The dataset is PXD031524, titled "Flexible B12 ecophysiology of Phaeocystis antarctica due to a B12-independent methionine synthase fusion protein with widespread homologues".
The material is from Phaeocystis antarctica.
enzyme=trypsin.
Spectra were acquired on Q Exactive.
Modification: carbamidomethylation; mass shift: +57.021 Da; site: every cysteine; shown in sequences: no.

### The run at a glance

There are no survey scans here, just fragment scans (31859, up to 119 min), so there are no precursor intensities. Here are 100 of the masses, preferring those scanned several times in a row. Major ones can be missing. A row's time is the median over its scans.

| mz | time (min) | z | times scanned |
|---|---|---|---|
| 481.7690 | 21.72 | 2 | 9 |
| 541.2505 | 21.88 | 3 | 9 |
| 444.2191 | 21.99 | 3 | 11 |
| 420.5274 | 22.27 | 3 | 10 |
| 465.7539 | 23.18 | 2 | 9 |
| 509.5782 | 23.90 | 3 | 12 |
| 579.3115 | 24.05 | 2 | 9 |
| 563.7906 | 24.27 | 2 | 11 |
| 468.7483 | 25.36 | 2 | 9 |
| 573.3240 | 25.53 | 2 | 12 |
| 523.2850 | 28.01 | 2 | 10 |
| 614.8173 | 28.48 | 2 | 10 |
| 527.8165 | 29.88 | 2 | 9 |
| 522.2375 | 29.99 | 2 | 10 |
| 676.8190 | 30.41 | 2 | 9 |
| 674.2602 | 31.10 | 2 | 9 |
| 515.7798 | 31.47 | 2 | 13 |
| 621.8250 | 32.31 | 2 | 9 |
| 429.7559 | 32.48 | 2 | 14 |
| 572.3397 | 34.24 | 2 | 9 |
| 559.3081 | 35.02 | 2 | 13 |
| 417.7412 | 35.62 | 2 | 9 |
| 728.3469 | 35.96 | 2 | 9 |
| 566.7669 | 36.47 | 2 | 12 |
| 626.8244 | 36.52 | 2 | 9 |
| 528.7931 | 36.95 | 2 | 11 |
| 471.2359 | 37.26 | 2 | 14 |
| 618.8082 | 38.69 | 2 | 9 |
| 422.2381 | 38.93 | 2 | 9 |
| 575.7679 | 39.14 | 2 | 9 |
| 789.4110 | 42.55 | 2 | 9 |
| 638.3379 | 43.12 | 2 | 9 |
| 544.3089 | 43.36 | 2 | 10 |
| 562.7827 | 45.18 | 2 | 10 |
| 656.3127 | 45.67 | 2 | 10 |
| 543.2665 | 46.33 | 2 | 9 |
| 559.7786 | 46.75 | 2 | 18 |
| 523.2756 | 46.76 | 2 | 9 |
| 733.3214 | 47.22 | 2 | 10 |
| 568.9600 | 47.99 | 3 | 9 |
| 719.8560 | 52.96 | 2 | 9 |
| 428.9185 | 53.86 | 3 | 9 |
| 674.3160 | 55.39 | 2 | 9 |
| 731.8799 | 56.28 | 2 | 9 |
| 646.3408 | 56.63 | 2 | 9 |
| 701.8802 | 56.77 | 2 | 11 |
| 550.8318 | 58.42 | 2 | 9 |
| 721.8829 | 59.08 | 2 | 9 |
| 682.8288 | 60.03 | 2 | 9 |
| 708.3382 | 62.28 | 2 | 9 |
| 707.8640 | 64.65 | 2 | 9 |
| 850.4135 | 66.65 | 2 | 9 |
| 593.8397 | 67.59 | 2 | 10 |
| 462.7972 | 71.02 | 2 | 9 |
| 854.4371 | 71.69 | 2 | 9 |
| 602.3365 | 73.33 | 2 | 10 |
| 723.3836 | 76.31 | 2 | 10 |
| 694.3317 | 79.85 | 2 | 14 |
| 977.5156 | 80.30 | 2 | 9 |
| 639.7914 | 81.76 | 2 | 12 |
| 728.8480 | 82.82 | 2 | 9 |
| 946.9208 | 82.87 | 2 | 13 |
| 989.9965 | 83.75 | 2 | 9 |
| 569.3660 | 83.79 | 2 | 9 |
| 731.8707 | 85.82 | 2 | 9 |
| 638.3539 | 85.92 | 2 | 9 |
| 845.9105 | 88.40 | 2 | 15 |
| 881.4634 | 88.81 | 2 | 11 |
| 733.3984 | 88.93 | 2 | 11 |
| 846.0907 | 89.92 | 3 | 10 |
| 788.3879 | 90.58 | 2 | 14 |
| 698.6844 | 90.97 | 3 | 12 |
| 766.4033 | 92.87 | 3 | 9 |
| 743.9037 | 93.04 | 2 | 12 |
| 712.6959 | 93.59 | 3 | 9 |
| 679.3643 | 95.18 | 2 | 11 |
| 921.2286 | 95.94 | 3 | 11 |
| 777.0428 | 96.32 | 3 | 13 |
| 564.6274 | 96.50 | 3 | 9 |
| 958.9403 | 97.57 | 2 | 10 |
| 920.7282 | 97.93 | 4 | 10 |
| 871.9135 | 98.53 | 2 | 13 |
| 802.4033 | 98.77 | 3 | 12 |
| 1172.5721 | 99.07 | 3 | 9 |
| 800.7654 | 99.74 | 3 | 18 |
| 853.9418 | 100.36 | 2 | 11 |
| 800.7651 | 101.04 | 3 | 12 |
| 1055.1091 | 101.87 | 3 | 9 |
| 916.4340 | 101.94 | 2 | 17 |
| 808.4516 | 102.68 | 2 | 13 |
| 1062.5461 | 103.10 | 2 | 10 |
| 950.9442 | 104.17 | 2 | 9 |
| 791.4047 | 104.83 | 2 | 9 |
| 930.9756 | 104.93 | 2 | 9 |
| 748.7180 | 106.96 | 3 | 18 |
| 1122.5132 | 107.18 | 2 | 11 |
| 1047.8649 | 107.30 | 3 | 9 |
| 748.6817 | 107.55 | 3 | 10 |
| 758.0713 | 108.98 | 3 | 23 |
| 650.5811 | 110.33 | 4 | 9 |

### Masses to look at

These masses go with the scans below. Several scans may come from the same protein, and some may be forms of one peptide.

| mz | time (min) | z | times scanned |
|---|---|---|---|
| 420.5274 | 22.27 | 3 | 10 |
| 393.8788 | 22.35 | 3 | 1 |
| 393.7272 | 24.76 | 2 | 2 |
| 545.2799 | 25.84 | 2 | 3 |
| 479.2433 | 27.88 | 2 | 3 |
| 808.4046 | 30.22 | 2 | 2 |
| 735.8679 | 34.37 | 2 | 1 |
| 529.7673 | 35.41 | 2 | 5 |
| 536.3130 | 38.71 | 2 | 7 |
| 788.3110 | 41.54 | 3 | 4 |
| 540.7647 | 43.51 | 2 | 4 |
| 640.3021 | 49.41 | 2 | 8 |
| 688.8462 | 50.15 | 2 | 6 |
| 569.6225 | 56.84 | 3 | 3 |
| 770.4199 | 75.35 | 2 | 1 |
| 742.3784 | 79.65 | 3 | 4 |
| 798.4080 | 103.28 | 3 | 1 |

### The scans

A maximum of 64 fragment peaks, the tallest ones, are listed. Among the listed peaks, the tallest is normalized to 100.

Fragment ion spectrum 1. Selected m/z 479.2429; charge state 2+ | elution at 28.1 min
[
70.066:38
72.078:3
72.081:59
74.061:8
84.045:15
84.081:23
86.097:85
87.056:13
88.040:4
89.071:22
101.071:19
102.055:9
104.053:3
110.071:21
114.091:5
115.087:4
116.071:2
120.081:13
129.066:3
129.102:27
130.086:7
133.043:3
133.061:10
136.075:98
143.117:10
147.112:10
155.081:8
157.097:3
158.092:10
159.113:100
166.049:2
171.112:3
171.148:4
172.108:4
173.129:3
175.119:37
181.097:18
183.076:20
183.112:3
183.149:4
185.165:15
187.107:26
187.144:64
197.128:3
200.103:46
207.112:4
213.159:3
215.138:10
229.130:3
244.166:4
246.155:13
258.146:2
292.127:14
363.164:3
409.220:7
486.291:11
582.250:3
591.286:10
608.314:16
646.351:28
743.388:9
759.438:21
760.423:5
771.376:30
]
Putative IDs:
1) SVYQAYAR - 99%
From: Plasma membrane ATPase (PANT1444_LOCUS19068, A0A7S0I0Q1)
Assignments: 72.081 -> Imm-V; 84.045 -> Imm-Q-17; 101.071 -> Imm-Q; 136.075 -> Imm-Y; 158.092 -> y1-17; 159.113 -> a2; 175.119 -> y1; 187.107 -> b2; 229.130 -> y2-17; 246.155 -> y2; 363.164 -> YQA internal; 409.220 -> y3; 591.286 -> y5-17; 608.314 -> y5; 771.376 -> y6

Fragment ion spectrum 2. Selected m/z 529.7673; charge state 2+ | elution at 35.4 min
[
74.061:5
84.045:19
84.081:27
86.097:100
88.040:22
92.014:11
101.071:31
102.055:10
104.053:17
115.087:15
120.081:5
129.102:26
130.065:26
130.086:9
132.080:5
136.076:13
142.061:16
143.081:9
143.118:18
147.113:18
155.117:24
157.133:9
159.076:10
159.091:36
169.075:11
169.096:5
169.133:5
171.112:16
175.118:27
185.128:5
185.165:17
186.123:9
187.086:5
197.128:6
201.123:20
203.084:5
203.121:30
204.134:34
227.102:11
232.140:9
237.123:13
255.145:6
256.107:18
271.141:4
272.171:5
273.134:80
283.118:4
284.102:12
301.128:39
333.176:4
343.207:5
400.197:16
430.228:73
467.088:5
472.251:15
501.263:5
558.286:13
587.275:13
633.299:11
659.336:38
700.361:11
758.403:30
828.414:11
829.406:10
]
Putative IDs:
1) VMQLDEAPR - 99%
From: E1 ubiquitin-activating enzyme (PANT1444_LOCUS20518, A0A7S0I4P3)
Assignments: 84.045 -> Imm-E-18; 86.097 -> Imm-L/I; 88.040 -> Imm-D; 101.071 -> Imm-Q; 102.055 -> Imm-E; 104.053 -> Imm-M; 175.118 -> y1; 203.121 -> a2; 255.145 -> y2-17; 272.171 -> y2; 343.207 -> y3; 472.251 -> b4; 587.275 -> b5; 700.361 -> y6; 828.414 -> y7

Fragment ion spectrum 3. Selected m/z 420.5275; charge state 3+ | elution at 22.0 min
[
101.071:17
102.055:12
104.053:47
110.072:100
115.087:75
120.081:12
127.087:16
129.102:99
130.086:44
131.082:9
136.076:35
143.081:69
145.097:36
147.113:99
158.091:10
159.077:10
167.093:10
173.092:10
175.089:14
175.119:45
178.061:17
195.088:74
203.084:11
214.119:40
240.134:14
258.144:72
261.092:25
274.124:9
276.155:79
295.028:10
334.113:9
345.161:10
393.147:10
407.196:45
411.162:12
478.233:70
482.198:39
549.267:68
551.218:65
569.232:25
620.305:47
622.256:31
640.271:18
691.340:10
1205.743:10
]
Putative IDs:
1) GHTDASAAAAMEK - 99%
From: Plasma membrane ATPase (PANT1444_LOCUS19068, A0A7S0I0Q1)
Assignments: 102.055 -> Imm-E; 104.053 -> Imm-M; 110.072 -> Imm-H; 115.087 -> AA-28 internal; 129.102 -> y1-18; 130.086 -> y1-17; 131.082 -> AS-28 internal; 143.081 -> AA internal; 147.113 -> y1; 159.077 -> AS internal; 167.093 -> a2; 175.089 -> AM-28 internal; 195.088 -> b2; 203.084 -> AM internal; 214.119 -> AAA internal; 258.144 -> y2-18; 261.092 -> ME internal; 276.155 -> y2; 345.161 -> AAAM internal; 393.147 -> b4-18; 407.196 -> y3; 411.162 -> b4; 478.233 -> y4; 482.198 -> b5; 549.267 -> y5; 551.218 -> b6-18; 569.232 -> b6; 620.305 -> y6; 622.256 -> b7-18; 640.271 -> b7; 691.340 -> y7

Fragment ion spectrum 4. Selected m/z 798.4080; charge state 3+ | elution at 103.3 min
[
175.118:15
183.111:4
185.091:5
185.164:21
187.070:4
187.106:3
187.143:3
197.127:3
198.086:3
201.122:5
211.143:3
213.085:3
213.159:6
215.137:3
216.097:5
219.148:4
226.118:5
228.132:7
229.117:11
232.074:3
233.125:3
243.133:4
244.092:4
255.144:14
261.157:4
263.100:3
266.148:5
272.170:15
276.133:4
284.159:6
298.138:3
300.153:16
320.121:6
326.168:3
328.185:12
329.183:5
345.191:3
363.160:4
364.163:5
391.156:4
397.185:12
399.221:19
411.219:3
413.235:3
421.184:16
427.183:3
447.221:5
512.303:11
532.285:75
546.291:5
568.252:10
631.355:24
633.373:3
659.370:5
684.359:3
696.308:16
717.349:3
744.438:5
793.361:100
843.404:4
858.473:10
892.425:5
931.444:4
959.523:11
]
Putative IDs:
1) VIDALFPSVLGGTCAVPGAFGCGK - 90%
From: H(+)-transporting two-sector ATPase (PANT1444_LOCUS12218, A0A7S0HS40)
Assignments: 185.091 -> PS internal; 185.164 -> a2; 187.070 -> DA internal; 187.106 -> y2-17; 197.127 -> VP internal; 198.086 -> GGT-18 internal; 201.122 -> ID-28 internal; 213.159 -> b2; 216.097 -> GGT internal; 226.118 -> PGA internal; 228.132 -> LGG internal; 229.117 -> ID internal; 232.074 -> CA internal; 261.157 -> LF internal; 266.148 -> PSV-18 internal; 276.133 -> GAF internal; 284.159 -> PSV internal; 300.153 -> IDA internal; 328.185 -> b3; 364.163 -> y3; 397.185 -> y8^2; 399.221 -> b4; 413.235 -> IDAL internal; 421.184 -> y4; 447.221 -> DALF internal; 512.303 -> b5; 568.252 -> y5; 659.370 -> b6; 696.308 -> y7; 793.361 -> y8; 892.425 -> y9
Probably mixed in: FDGALNVDVTEFQTNLVPYPR, 3+, precursor 799.07. Ions: 175.118 -> y1; 263.100 -> b2; 272.170 -> y2; 320.121 -> b3; 391.156 -> b4; 532.285 -> y4; 631.355 -> y5; 717.349 -> b7; 744.438 -> y6; 858.473 -> y7; 931.444 -> b9; 959.523 -> y8

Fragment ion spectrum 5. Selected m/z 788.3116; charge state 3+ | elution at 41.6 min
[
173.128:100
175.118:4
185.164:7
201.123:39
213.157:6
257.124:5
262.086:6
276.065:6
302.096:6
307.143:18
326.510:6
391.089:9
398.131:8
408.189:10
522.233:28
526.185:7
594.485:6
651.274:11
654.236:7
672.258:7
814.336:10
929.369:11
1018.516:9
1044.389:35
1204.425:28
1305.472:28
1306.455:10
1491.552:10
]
Putative IDs:
1) TVEGDGGQQWTCDDYENTCK - 99%
From: Plasma membrane ATPase (PANT1444_LOCUS19068, A0A7S0I0Q1)
Assignments: 173.128 -> a2; 201.123 -> b2; 257.124 -> QQ internal; 262.086 -> TC internal; 276.065 -> CD internal; 302.096 -> EGD internal; 307.143 -> y2; 391.089 -> CDD internal; 408.189 -> y3; 522.233 -> y4; 651.274 -> y5; 814.336 -> y6; 929.369 -> y7; 1044.389 -> y8; 1204.425 -> y9; 1305.472 -> y10; 1491.552 -> y11

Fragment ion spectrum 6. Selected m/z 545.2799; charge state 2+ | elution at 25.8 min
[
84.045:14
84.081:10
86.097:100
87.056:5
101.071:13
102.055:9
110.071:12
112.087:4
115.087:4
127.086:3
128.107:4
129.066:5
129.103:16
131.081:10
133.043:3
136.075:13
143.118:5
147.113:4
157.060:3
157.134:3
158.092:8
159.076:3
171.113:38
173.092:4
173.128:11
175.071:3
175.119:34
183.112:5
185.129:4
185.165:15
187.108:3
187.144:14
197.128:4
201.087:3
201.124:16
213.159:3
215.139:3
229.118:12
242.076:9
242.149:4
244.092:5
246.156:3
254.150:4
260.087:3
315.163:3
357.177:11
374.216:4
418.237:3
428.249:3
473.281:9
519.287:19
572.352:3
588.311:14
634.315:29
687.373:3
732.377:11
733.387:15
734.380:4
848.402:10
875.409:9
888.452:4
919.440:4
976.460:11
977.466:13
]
Putative IDs:
1) LGADVDTAATR - 99%
From: Plasma membrane ATPase (PANT1444_LOCUS19068, A0A7S0I0Q1)
Assignments: 86.097 -> Imm-L/I; 101.071 -> GA-28 internal; 112.087 -> Imm-R-17; 129.066 -> GA internal; 143.118 -> a2; 158.092 -> y1-17; 171.113 -> b2; 173.092 -> TA internal; 175.119 -> y1; 242.149 -> b3; 244.092 -> GAD internal; 357.177 -> b4; 418.237 -> y4; 519.287 -> y5; 634.315 -> y6; 733.387 -> y7; 848.402 -> y8; 919.440 -> y9; 976.460 -> y10; 977.466 -> y10 isotope

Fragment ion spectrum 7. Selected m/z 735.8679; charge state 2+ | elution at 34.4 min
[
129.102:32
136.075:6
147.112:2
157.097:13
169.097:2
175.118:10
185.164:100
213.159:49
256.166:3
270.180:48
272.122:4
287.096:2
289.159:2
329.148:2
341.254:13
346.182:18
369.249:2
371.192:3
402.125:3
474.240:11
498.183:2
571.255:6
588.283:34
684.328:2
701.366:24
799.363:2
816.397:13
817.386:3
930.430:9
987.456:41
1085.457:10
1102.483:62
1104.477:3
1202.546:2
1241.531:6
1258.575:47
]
Putative IDs:
1) LVGVDGNDINQGNR - 99%
From: Calponin-homology (CH) domain-containing protein (PANT1444_LOCUS3014, A0A7S0E3N6)
Assignments: 129.102 -> VG-28 internal; 157.097 -> VG internal; 175.118 -> y1; 185.164 -> a2; 213.159 -> b2; 256.166 -> VGV internal; 270.180 -> b3; 272.122 -> GVD internal; 287.096 -> DGN internal; 289.159 -> y2; 341.254 -> a4; 346.182 -> y3; 369.249 -> b4; 371.192 -> VGVD internal; 402.125 -> DGND internal; 474.240 -> y4; 571.255 -> y5-17; 588.283 -> y5; 701.366 -> y6; 799.363 -> y7-17; 816.397 -> y7; 930.430 -> y8; 987.456 -> y9; 1085.457 -> y10-17; 1102.483 -> y10; 1258.575 -> y12

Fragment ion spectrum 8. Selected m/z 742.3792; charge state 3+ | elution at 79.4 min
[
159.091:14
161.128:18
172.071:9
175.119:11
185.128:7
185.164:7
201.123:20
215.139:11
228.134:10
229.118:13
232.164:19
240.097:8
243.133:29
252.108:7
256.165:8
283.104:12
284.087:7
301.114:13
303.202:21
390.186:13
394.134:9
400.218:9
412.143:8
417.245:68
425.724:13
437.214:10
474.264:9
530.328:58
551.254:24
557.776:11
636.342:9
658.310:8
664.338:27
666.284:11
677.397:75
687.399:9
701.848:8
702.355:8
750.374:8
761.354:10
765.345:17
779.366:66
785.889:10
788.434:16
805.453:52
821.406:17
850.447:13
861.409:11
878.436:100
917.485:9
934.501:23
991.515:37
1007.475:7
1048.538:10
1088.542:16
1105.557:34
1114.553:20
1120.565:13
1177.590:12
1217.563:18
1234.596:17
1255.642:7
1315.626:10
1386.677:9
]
Putative IDs:
1) EVLELAALASNPANKDDAIDR - 90%
From: Plasma membrane ATPase (PANT1444_LOCUS19068, A0A7S0I0Q1)
Assignments: 175.119 -> y1; 201.123 -> a2; 229.118 -> b2; 474.264 -> y4; 557.776 -> y10^2; 658.310 -> y12^2; 750.374 -> y14^2; 785.889 -> y15^2; 821.406 -> y16^2; 1048.538 -> y20^2; 1114.553 -> y10; 1315.626 -> y12; 1386.677 -> y13

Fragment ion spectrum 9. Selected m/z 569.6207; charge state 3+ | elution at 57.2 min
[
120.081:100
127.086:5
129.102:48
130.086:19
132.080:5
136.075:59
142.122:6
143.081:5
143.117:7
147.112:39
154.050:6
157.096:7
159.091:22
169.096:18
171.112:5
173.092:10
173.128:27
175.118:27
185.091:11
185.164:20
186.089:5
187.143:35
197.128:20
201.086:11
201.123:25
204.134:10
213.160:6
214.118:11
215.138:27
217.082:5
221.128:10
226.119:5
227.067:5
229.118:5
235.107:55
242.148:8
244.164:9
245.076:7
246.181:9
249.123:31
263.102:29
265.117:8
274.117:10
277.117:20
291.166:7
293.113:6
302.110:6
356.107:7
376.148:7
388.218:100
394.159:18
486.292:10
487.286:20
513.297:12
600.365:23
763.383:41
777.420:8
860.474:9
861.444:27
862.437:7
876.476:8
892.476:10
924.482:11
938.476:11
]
Putative IDs:
1) YETLQEDEVIVPSGK - 99%
From: Plasma membrane ATPase (PANT1444_LOCUS19068, A0A7S0I0Q1)
Assignments: 129.102 -> y1-18; 130.086 -> y1-17; 136.075 -> Imm-Y; 147.112 -> y1; 204.134 -> y2; 265.117 -> a2; 291.166 -> y3; 293.113 -> b2; 376.148 -> b3-18; 388.218 -> y4; 394.159 -> b3; 487.286 -> y5; 600.365 -> y6; 763.383 -> y14-18^2

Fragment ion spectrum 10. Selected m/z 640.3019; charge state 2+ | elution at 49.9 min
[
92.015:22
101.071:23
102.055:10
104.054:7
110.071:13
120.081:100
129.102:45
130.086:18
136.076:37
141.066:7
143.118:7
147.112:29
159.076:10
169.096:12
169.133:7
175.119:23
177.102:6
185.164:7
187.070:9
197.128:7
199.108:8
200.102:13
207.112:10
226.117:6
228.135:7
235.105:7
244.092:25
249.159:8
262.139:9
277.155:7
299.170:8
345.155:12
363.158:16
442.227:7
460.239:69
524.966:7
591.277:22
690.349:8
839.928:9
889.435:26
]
Putative IDs:
1) ADGFAQVMPTDK - 99%
From: Plasma membrane ATPase (PANT1444_LOCUS19068, A0A7S0I0Q1)
Assignments: 101.071 -> Imm-Q; 104.054 -> Imm-M; 120.081 -> Imm-F; 129.102 -> y1-18; 130.086 -> y1-17; 147.112 -> y1; 159.076 -> a2; 187.070 -> b2; 199.108 -> PT internal; 200.102 -> AQ internal; 228.135 -> QV internal; 244.092 -> b3; 262.139 -> y2; 299.170 -> AQV internal; 442.227 -> y4-18; 460.239 -> y4; 591.277 -> y5; 690.349 -> y6; 889.435 -> y8

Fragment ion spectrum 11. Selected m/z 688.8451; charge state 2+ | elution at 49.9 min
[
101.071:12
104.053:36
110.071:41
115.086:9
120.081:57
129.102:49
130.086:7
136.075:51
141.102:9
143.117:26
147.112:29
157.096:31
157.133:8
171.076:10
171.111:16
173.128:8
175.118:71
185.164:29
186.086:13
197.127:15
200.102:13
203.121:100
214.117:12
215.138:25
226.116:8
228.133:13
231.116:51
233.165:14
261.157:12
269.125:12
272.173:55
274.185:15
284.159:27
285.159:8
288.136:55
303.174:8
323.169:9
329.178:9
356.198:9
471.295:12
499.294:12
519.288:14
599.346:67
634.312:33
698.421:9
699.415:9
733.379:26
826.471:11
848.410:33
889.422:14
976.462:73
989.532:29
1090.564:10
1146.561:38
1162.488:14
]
Against scan 6, the neutral mass is about 287.13 Da heavier. Shared peaks include that scan's y1, y5, y6, y7, y8 and y10.
Putative IDs:
1) MVGLGADVDTAATR - 99%
From: Plasma membrane ATPase (PANT1444_LOCUS19068, A0A7S0I0Q1)
Assignments: 104.053 -> Imm-M; 175.118 -> y1; 203.121 -> a2; 228.133 -> GLG internal; 231.116 -> b2; 288.136 -> b3; 519.288 -> y5; 634.312 -> y6; 733.379 -> y7; 848.410 -> y8; 976.462 -> y10; 1146.561 -> y12

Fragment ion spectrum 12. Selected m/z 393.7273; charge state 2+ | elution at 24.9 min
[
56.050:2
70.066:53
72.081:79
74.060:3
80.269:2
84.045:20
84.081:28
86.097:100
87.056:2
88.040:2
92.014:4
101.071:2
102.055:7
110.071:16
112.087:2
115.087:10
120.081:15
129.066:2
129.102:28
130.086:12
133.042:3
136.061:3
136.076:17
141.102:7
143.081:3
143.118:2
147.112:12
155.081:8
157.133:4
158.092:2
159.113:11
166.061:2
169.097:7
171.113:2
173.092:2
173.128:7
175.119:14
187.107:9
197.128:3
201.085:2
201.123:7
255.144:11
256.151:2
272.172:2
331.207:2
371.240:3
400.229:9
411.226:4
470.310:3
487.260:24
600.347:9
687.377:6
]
Putative IDs:
1) VSLSGAPR - 99%
From: Plasma membrane ATPase (PANT1444_LOCUS19068, A0A7S0I0Q1)
Assignments: 70.066 -> Imm-P; 72.081 -> Imm-V; 86.097 -> Imm-L/I; 101.071 -> GA-28 internal; 112.087 -> Imm-R-17; 129.066 -> GA internal; 158.092 -> y1-17; 159.113 -> a2; 169.097 -> b2-18; 173.128 -> SL-28 internal; 175.119 -> y1; 187.107 -> b2; 201.123 -> SL internal; 255.144 -> y2-17; 272.172 -> y2; 400.229 -> y4; 487.260 -> y5; 600.347 -> y6; 687.377 -> y7

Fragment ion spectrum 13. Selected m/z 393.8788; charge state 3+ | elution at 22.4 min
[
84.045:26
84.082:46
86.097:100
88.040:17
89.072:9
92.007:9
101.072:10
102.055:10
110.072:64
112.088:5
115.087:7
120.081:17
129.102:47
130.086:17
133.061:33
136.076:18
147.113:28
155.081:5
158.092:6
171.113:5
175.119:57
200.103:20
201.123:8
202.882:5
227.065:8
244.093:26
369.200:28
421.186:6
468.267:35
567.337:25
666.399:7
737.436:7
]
Putative IDs:
1) DQAQAVVVGHR - 99%
From: cGMP-dependent protein kinase (PANT1444_LOCUS8596, A0A7S0HLR9)
Assignments: 84.045 -> Imm-Q-17; 88.040 -> a1; 101.072 -> Imm-Q; 110.072 -> Imm-H; 112.088 -> Imm-R-17; 158.092 -> y1-17; 175.119 -> y1; 227.065 -> b2-17; 244.093 -> b2; 369.200 -> y3; 468.267 -> y4; 567.337 -> y5; 666.399 -> y6; 737.436 -> y7

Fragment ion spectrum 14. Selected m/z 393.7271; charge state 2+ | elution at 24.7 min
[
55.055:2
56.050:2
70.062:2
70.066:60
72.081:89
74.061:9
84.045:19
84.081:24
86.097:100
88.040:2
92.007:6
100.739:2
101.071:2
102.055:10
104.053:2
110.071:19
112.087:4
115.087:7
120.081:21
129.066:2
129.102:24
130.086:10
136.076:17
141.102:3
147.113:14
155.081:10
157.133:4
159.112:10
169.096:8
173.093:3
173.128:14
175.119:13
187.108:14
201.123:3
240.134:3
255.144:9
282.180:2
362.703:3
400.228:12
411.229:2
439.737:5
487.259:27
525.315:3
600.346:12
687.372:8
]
The same precursor as scan 12 and at about the same time. Recurring here: that scan's b2, y1, y4, y5, y6 and y7.
Putative IDs:
1) VSLSGAPR - 99%
From: Plasma membrane ATPase (PANT1444_LOCUS19068, A0A7S0I0Q1)
Assignments: 70.066 -> Imm-P; 72.081 -> Imm-V; 86.097 -> Imm-L/I; 101.071 -> GA-28 internal; 112.087 -> Imm-R-17; 129.066 -> GA internal; 159.112 -> a2; 169.096 -> b2-18; 173.128 -> SL-28 internal; 175.119 -> y1; 187.108 -> b2; 201.123 -> SL internal; 255.144 -> y2-17; 282.180 -> b3-18; 400.228 -> y4; 487.259 -> y5; 600.346 -> y6; 687.372 -> y7

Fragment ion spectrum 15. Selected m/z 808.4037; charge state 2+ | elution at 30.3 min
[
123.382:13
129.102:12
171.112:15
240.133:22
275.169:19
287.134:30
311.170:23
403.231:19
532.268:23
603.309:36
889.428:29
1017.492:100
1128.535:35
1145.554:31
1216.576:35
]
Putative IDs:
1) LGSAAAQGASQAAEQAGK - 99%
From: Uncharacterized protein (PANT1444_LOCUS4195, A0A7S0E5K5)
Assignments: 129.102 -> y1-18; 171.112 -> b2; 240.133 -> b3-18; 275.169 -> y3; 287.134 -> ASQ internal; 311.170 -> b4-18; 403.231 -> y4; 532.268 -> y5; 603.309 -> y6; 889.428 -> y9; 1017.492 -> y11; 1128.535 -> y12-17; 1145.554 -> y12; 1216.576 -> y13

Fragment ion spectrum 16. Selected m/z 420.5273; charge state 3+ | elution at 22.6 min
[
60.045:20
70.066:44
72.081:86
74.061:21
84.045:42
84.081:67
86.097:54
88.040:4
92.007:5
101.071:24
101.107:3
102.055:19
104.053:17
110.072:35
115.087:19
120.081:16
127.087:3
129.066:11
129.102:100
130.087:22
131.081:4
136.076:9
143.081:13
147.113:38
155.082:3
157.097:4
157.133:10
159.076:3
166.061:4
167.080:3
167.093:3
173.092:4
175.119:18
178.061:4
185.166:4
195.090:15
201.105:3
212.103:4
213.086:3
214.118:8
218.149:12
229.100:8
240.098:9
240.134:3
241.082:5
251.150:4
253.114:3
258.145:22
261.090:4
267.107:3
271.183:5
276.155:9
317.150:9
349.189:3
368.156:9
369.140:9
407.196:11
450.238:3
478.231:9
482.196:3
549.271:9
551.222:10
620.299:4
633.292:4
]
Same precursor as scan 3. Shared peaks include scan 3's b2, b5, y1, y2, y3, y4, y5 and y6.
Putative IDs:
1) GHTDASAAAAMEK - 99%
From: Plasma membrane ATPase (PANT1444_LOCUS19068, A0A7S0I0Q1)
Assignments: 60.045 -> Imm-S; 74.061 -> y1^2; 84.045 -> Imm-E-18; 84.081 -> Imm-K-17; 88.040 -> Imm-D; 101.107 -> Imm-K; 102.055 -> Imm-E; 104.053 -> Imm-M; 110.072 -> Imm-H; 129.102 -> y1-18; 130.087 -> y1-17; 147.113 -> y1; 167.093 -> a2; 195.090 -> b2; 214.118 -> AAA internal; 258.145 -> y2-18; 276.155 -> y2; 407.196 -> y3; 478.231 -> y4; 482.196 -> b5; 549.271 -> y5; 551.222 -> b6-18; 620.299 -> y6

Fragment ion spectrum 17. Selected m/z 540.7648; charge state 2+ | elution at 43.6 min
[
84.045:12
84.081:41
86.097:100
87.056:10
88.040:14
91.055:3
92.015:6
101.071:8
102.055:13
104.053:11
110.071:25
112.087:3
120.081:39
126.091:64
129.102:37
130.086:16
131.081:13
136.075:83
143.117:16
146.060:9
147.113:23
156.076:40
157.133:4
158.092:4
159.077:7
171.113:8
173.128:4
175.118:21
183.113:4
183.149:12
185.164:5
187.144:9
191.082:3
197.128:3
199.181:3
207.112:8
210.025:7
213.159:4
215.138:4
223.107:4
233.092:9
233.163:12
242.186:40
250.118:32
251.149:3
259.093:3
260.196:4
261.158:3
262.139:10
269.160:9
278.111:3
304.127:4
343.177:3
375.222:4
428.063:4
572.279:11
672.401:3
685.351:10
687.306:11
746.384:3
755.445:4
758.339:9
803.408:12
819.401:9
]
Putative IDs:
1) NYGIEEIDK - 99%
From: E1 ubiquitin-activating enzyme (PANT1444_LOCUS20518, A0A7S0I4P3)
Assignments: 84.045 -> Imm-E-18; 84.081 -> Imm-K-17; 86.097 -> Imm-L/I; 87.056 -> a1; 88.040 -> Imm-D; 102.055 -> Imm-E; 129.102 -> y1-18; 130.086 -> y1-17; 136.075 -> Imm-Y; 147.113 -> y1; 250.118 -> a2; 262.139 -> y2; 278.111 -> b2; 375.222 -> y3; 746.384 -> y6; 803.408 -> y7; 819.401 -> b7

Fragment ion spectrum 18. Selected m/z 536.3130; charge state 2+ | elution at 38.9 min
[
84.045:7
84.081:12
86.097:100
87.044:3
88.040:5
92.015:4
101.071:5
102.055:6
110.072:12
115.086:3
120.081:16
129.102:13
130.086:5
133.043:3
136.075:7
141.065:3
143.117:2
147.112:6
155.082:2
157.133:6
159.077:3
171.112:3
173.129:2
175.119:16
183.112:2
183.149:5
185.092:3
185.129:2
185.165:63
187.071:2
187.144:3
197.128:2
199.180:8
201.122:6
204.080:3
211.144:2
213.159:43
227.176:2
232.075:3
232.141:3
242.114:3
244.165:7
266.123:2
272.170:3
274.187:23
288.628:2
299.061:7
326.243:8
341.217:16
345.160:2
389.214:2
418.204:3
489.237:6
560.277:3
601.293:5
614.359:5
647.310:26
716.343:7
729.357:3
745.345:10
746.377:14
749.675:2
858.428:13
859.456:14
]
Putative IDs:
1) IVIVSAAGEGR - 99%
From: Glucosamine/galactosamine-6-phosphate isomerase domain-containing protein (PANT1444_LOCUS14447, A0A6T7SY00)
Assignments: 84.045 -> Imm-E-18; 86.097 -> Imm-L/I; 102.055 -> Imm-E; 141.065 -> SA-18 internal; 159.077 -> SA internal; 175.119 -> y1; 185.165 -> a2; 187.071 -> GE internal; 213.159 -> b2; 232.141 -> y2; 326.243 -> b3; 418.204 -> y4; 489.237 -> y5; 560.277 -> y6; 647.310 -> y7; 729.357 -> y8-17; 746.377 -> y8; 859.456 -> y9

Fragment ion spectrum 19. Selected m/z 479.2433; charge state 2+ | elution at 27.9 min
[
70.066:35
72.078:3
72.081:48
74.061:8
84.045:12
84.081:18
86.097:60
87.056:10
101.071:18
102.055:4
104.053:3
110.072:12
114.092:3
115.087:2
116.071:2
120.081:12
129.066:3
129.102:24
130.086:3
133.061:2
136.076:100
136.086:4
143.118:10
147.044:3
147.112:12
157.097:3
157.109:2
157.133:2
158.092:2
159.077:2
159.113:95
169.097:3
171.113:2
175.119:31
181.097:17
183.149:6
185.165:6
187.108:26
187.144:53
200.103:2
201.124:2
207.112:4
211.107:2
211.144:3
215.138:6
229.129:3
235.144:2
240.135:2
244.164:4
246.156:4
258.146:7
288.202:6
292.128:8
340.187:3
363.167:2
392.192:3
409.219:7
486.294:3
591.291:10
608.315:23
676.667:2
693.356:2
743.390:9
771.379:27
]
The same precursor as scan 1 and at about the same time. The peaks in common include that scan's b2, y1, y2, y3, y5 and y6.
Putative IDs:
1) SVYQAYAR - 99%
From: Plasma membrane ATPase (PANT1444_LOCUS19068, A0A7S0I0Q1)
Assignments: 72.081 -> Imm-V; 84.045 -> Imm-Q-17; 101.071 -> Imm-Q; 136.076 -> Imm-Y; 157.109 -> y1-18; 158.092 -> y1-17; 159.113 -> a2; 169.097 -> b2-18; 175.119 -> y1; 187.108 -> b2; 200.103 -> QA internal; 229.129 -> y2-17; 246.156 -> y2; 292.128 -> YQ internal; 363.167 -> YQA internal; 392.192 -> y3-17; 409.219 -> y3; 591.291 -> y5-17; 608.315 -> y5; 771.379 -> y6

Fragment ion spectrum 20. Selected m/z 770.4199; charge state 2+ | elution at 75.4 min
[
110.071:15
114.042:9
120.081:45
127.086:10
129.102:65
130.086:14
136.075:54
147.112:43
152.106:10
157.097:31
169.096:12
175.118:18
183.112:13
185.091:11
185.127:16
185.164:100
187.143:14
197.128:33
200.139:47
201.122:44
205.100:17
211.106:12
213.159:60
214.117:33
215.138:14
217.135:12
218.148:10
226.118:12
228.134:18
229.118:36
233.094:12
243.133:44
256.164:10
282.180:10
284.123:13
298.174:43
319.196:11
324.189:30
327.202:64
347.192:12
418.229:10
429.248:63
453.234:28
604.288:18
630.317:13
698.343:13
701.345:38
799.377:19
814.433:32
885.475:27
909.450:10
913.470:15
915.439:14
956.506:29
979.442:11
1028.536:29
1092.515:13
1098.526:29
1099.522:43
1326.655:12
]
Putative IDs:
1) EVLELAALASNPANK - 98%
From: Plasma membrane ATPase (PANT1444_LOCUS19068, A0A7S0I0Q1)
Assignments: 129.102 -> y1-18; 130.086 -> y1-17; 147.112 -> y1; 201.122 -> a2; 211.106 -> b2-18; 229.118 -> b2; 256.164 -> LAA internal; 324.189 -> b3-18; 327.202 -> AALA internal; 429.248 -> y4; 453.234 -> b4-18; 630.317 -> y6; 701.345 -> y7; 814.433 -> y8; 885.475 -> y9; 956.506 -> y10

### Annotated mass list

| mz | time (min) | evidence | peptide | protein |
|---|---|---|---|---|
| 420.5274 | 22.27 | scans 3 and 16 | GHTDASAAAAMEK | Plasma membrane ATPase (A0A7S0I0Q1) |
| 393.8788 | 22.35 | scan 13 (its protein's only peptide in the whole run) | DQAQAVVVGHR | cGMP-dependent protein kinase (A0A7S0HLR9) (rests on one peptide) |
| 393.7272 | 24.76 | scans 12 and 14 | VSLSGAPR | Plasma membrane ATPase (A0A7S0I0Q1) |
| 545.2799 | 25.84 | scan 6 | LGADVDTAATR | Plasma membrane ATPase (A0A7S0I0Q1) |
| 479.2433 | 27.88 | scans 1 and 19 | SVYQAYAR | Plasma membrane ATPase (A0A7S0I0Q1) |
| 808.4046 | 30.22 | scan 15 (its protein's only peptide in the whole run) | LGSAAAQGASQAAEQAGK | Uncharacterized protein (A0A7S0E5K5) (rests on one peptide) |
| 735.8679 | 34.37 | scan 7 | LVGVDGNDINQGNR | Calponin-homology (CH) domain-containing protein (A0A7S0E3N6) |
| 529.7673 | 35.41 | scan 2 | VMQLDEAPR | E1 ubiquitin-activating enzyme (A0A7S0I4P3) |
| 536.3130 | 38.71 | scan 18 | IVIVSAAGEGR | Glucosamine/galactosamine-6-phosphate isomerase domain-containing protein (A0A6T7SY00) |
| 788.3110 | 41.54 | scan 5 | TVEGDGGQQWTCDDYENTCK | Plasma membrane ATPase (A0A7S0I0Q1) |
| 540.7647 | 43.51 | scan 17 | NYGIEEIDK | E1 ubiquitin-activating enzyme (A0A7S0I4P3) |
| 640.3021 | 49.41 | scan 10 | ADGFAQVMPTDK | Plasma membrane ATPase (A0A7S0I0Q1) |
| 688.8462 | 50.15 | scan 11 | MVGLGADVDTAATR | Plasma membrane ATPase (A0A7S0I0Q1) |
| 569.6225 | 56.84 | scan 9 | YETLQEDEVIVPSGK | Plasma membrane ATPase (A0A7S0I0Q1) |
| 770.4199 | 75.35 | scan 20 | EVLELAALASNPANK | Plasma membrane ATPase (A0A7S0I0Q1) |
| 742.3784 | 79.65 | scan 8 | EVLELAALASNPANKDDAIDR | Plasma membrane ATPase (A0A7S0I0Q1) |
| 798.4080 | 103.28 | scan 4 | VIDALFPSVLGGTCAVPGAFGCGK | H(+)-transporting two-sector ATPase (A0A7S0HS40) |

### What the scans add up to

- Scans 1, 3, 5, 6, 8, 9, 10, 11, 12, 14, 16, 19 and 20: 10 peptides of Plasma membrane ATPase (PANT1444_LOCUS19068, A0A7S0I0Q1). These scans cover residues 11-38, 354-396, 442-461, 563-574 and 885-892 of its 894 residues.
- Scans 2 and 17: 2 peptides of E1 ubiquitin-activating enzyme (PANT1444_LOCUS20518, A0A7S0I4P3). These scans cover residues 375-383 and 908-916 of its 1115 residues.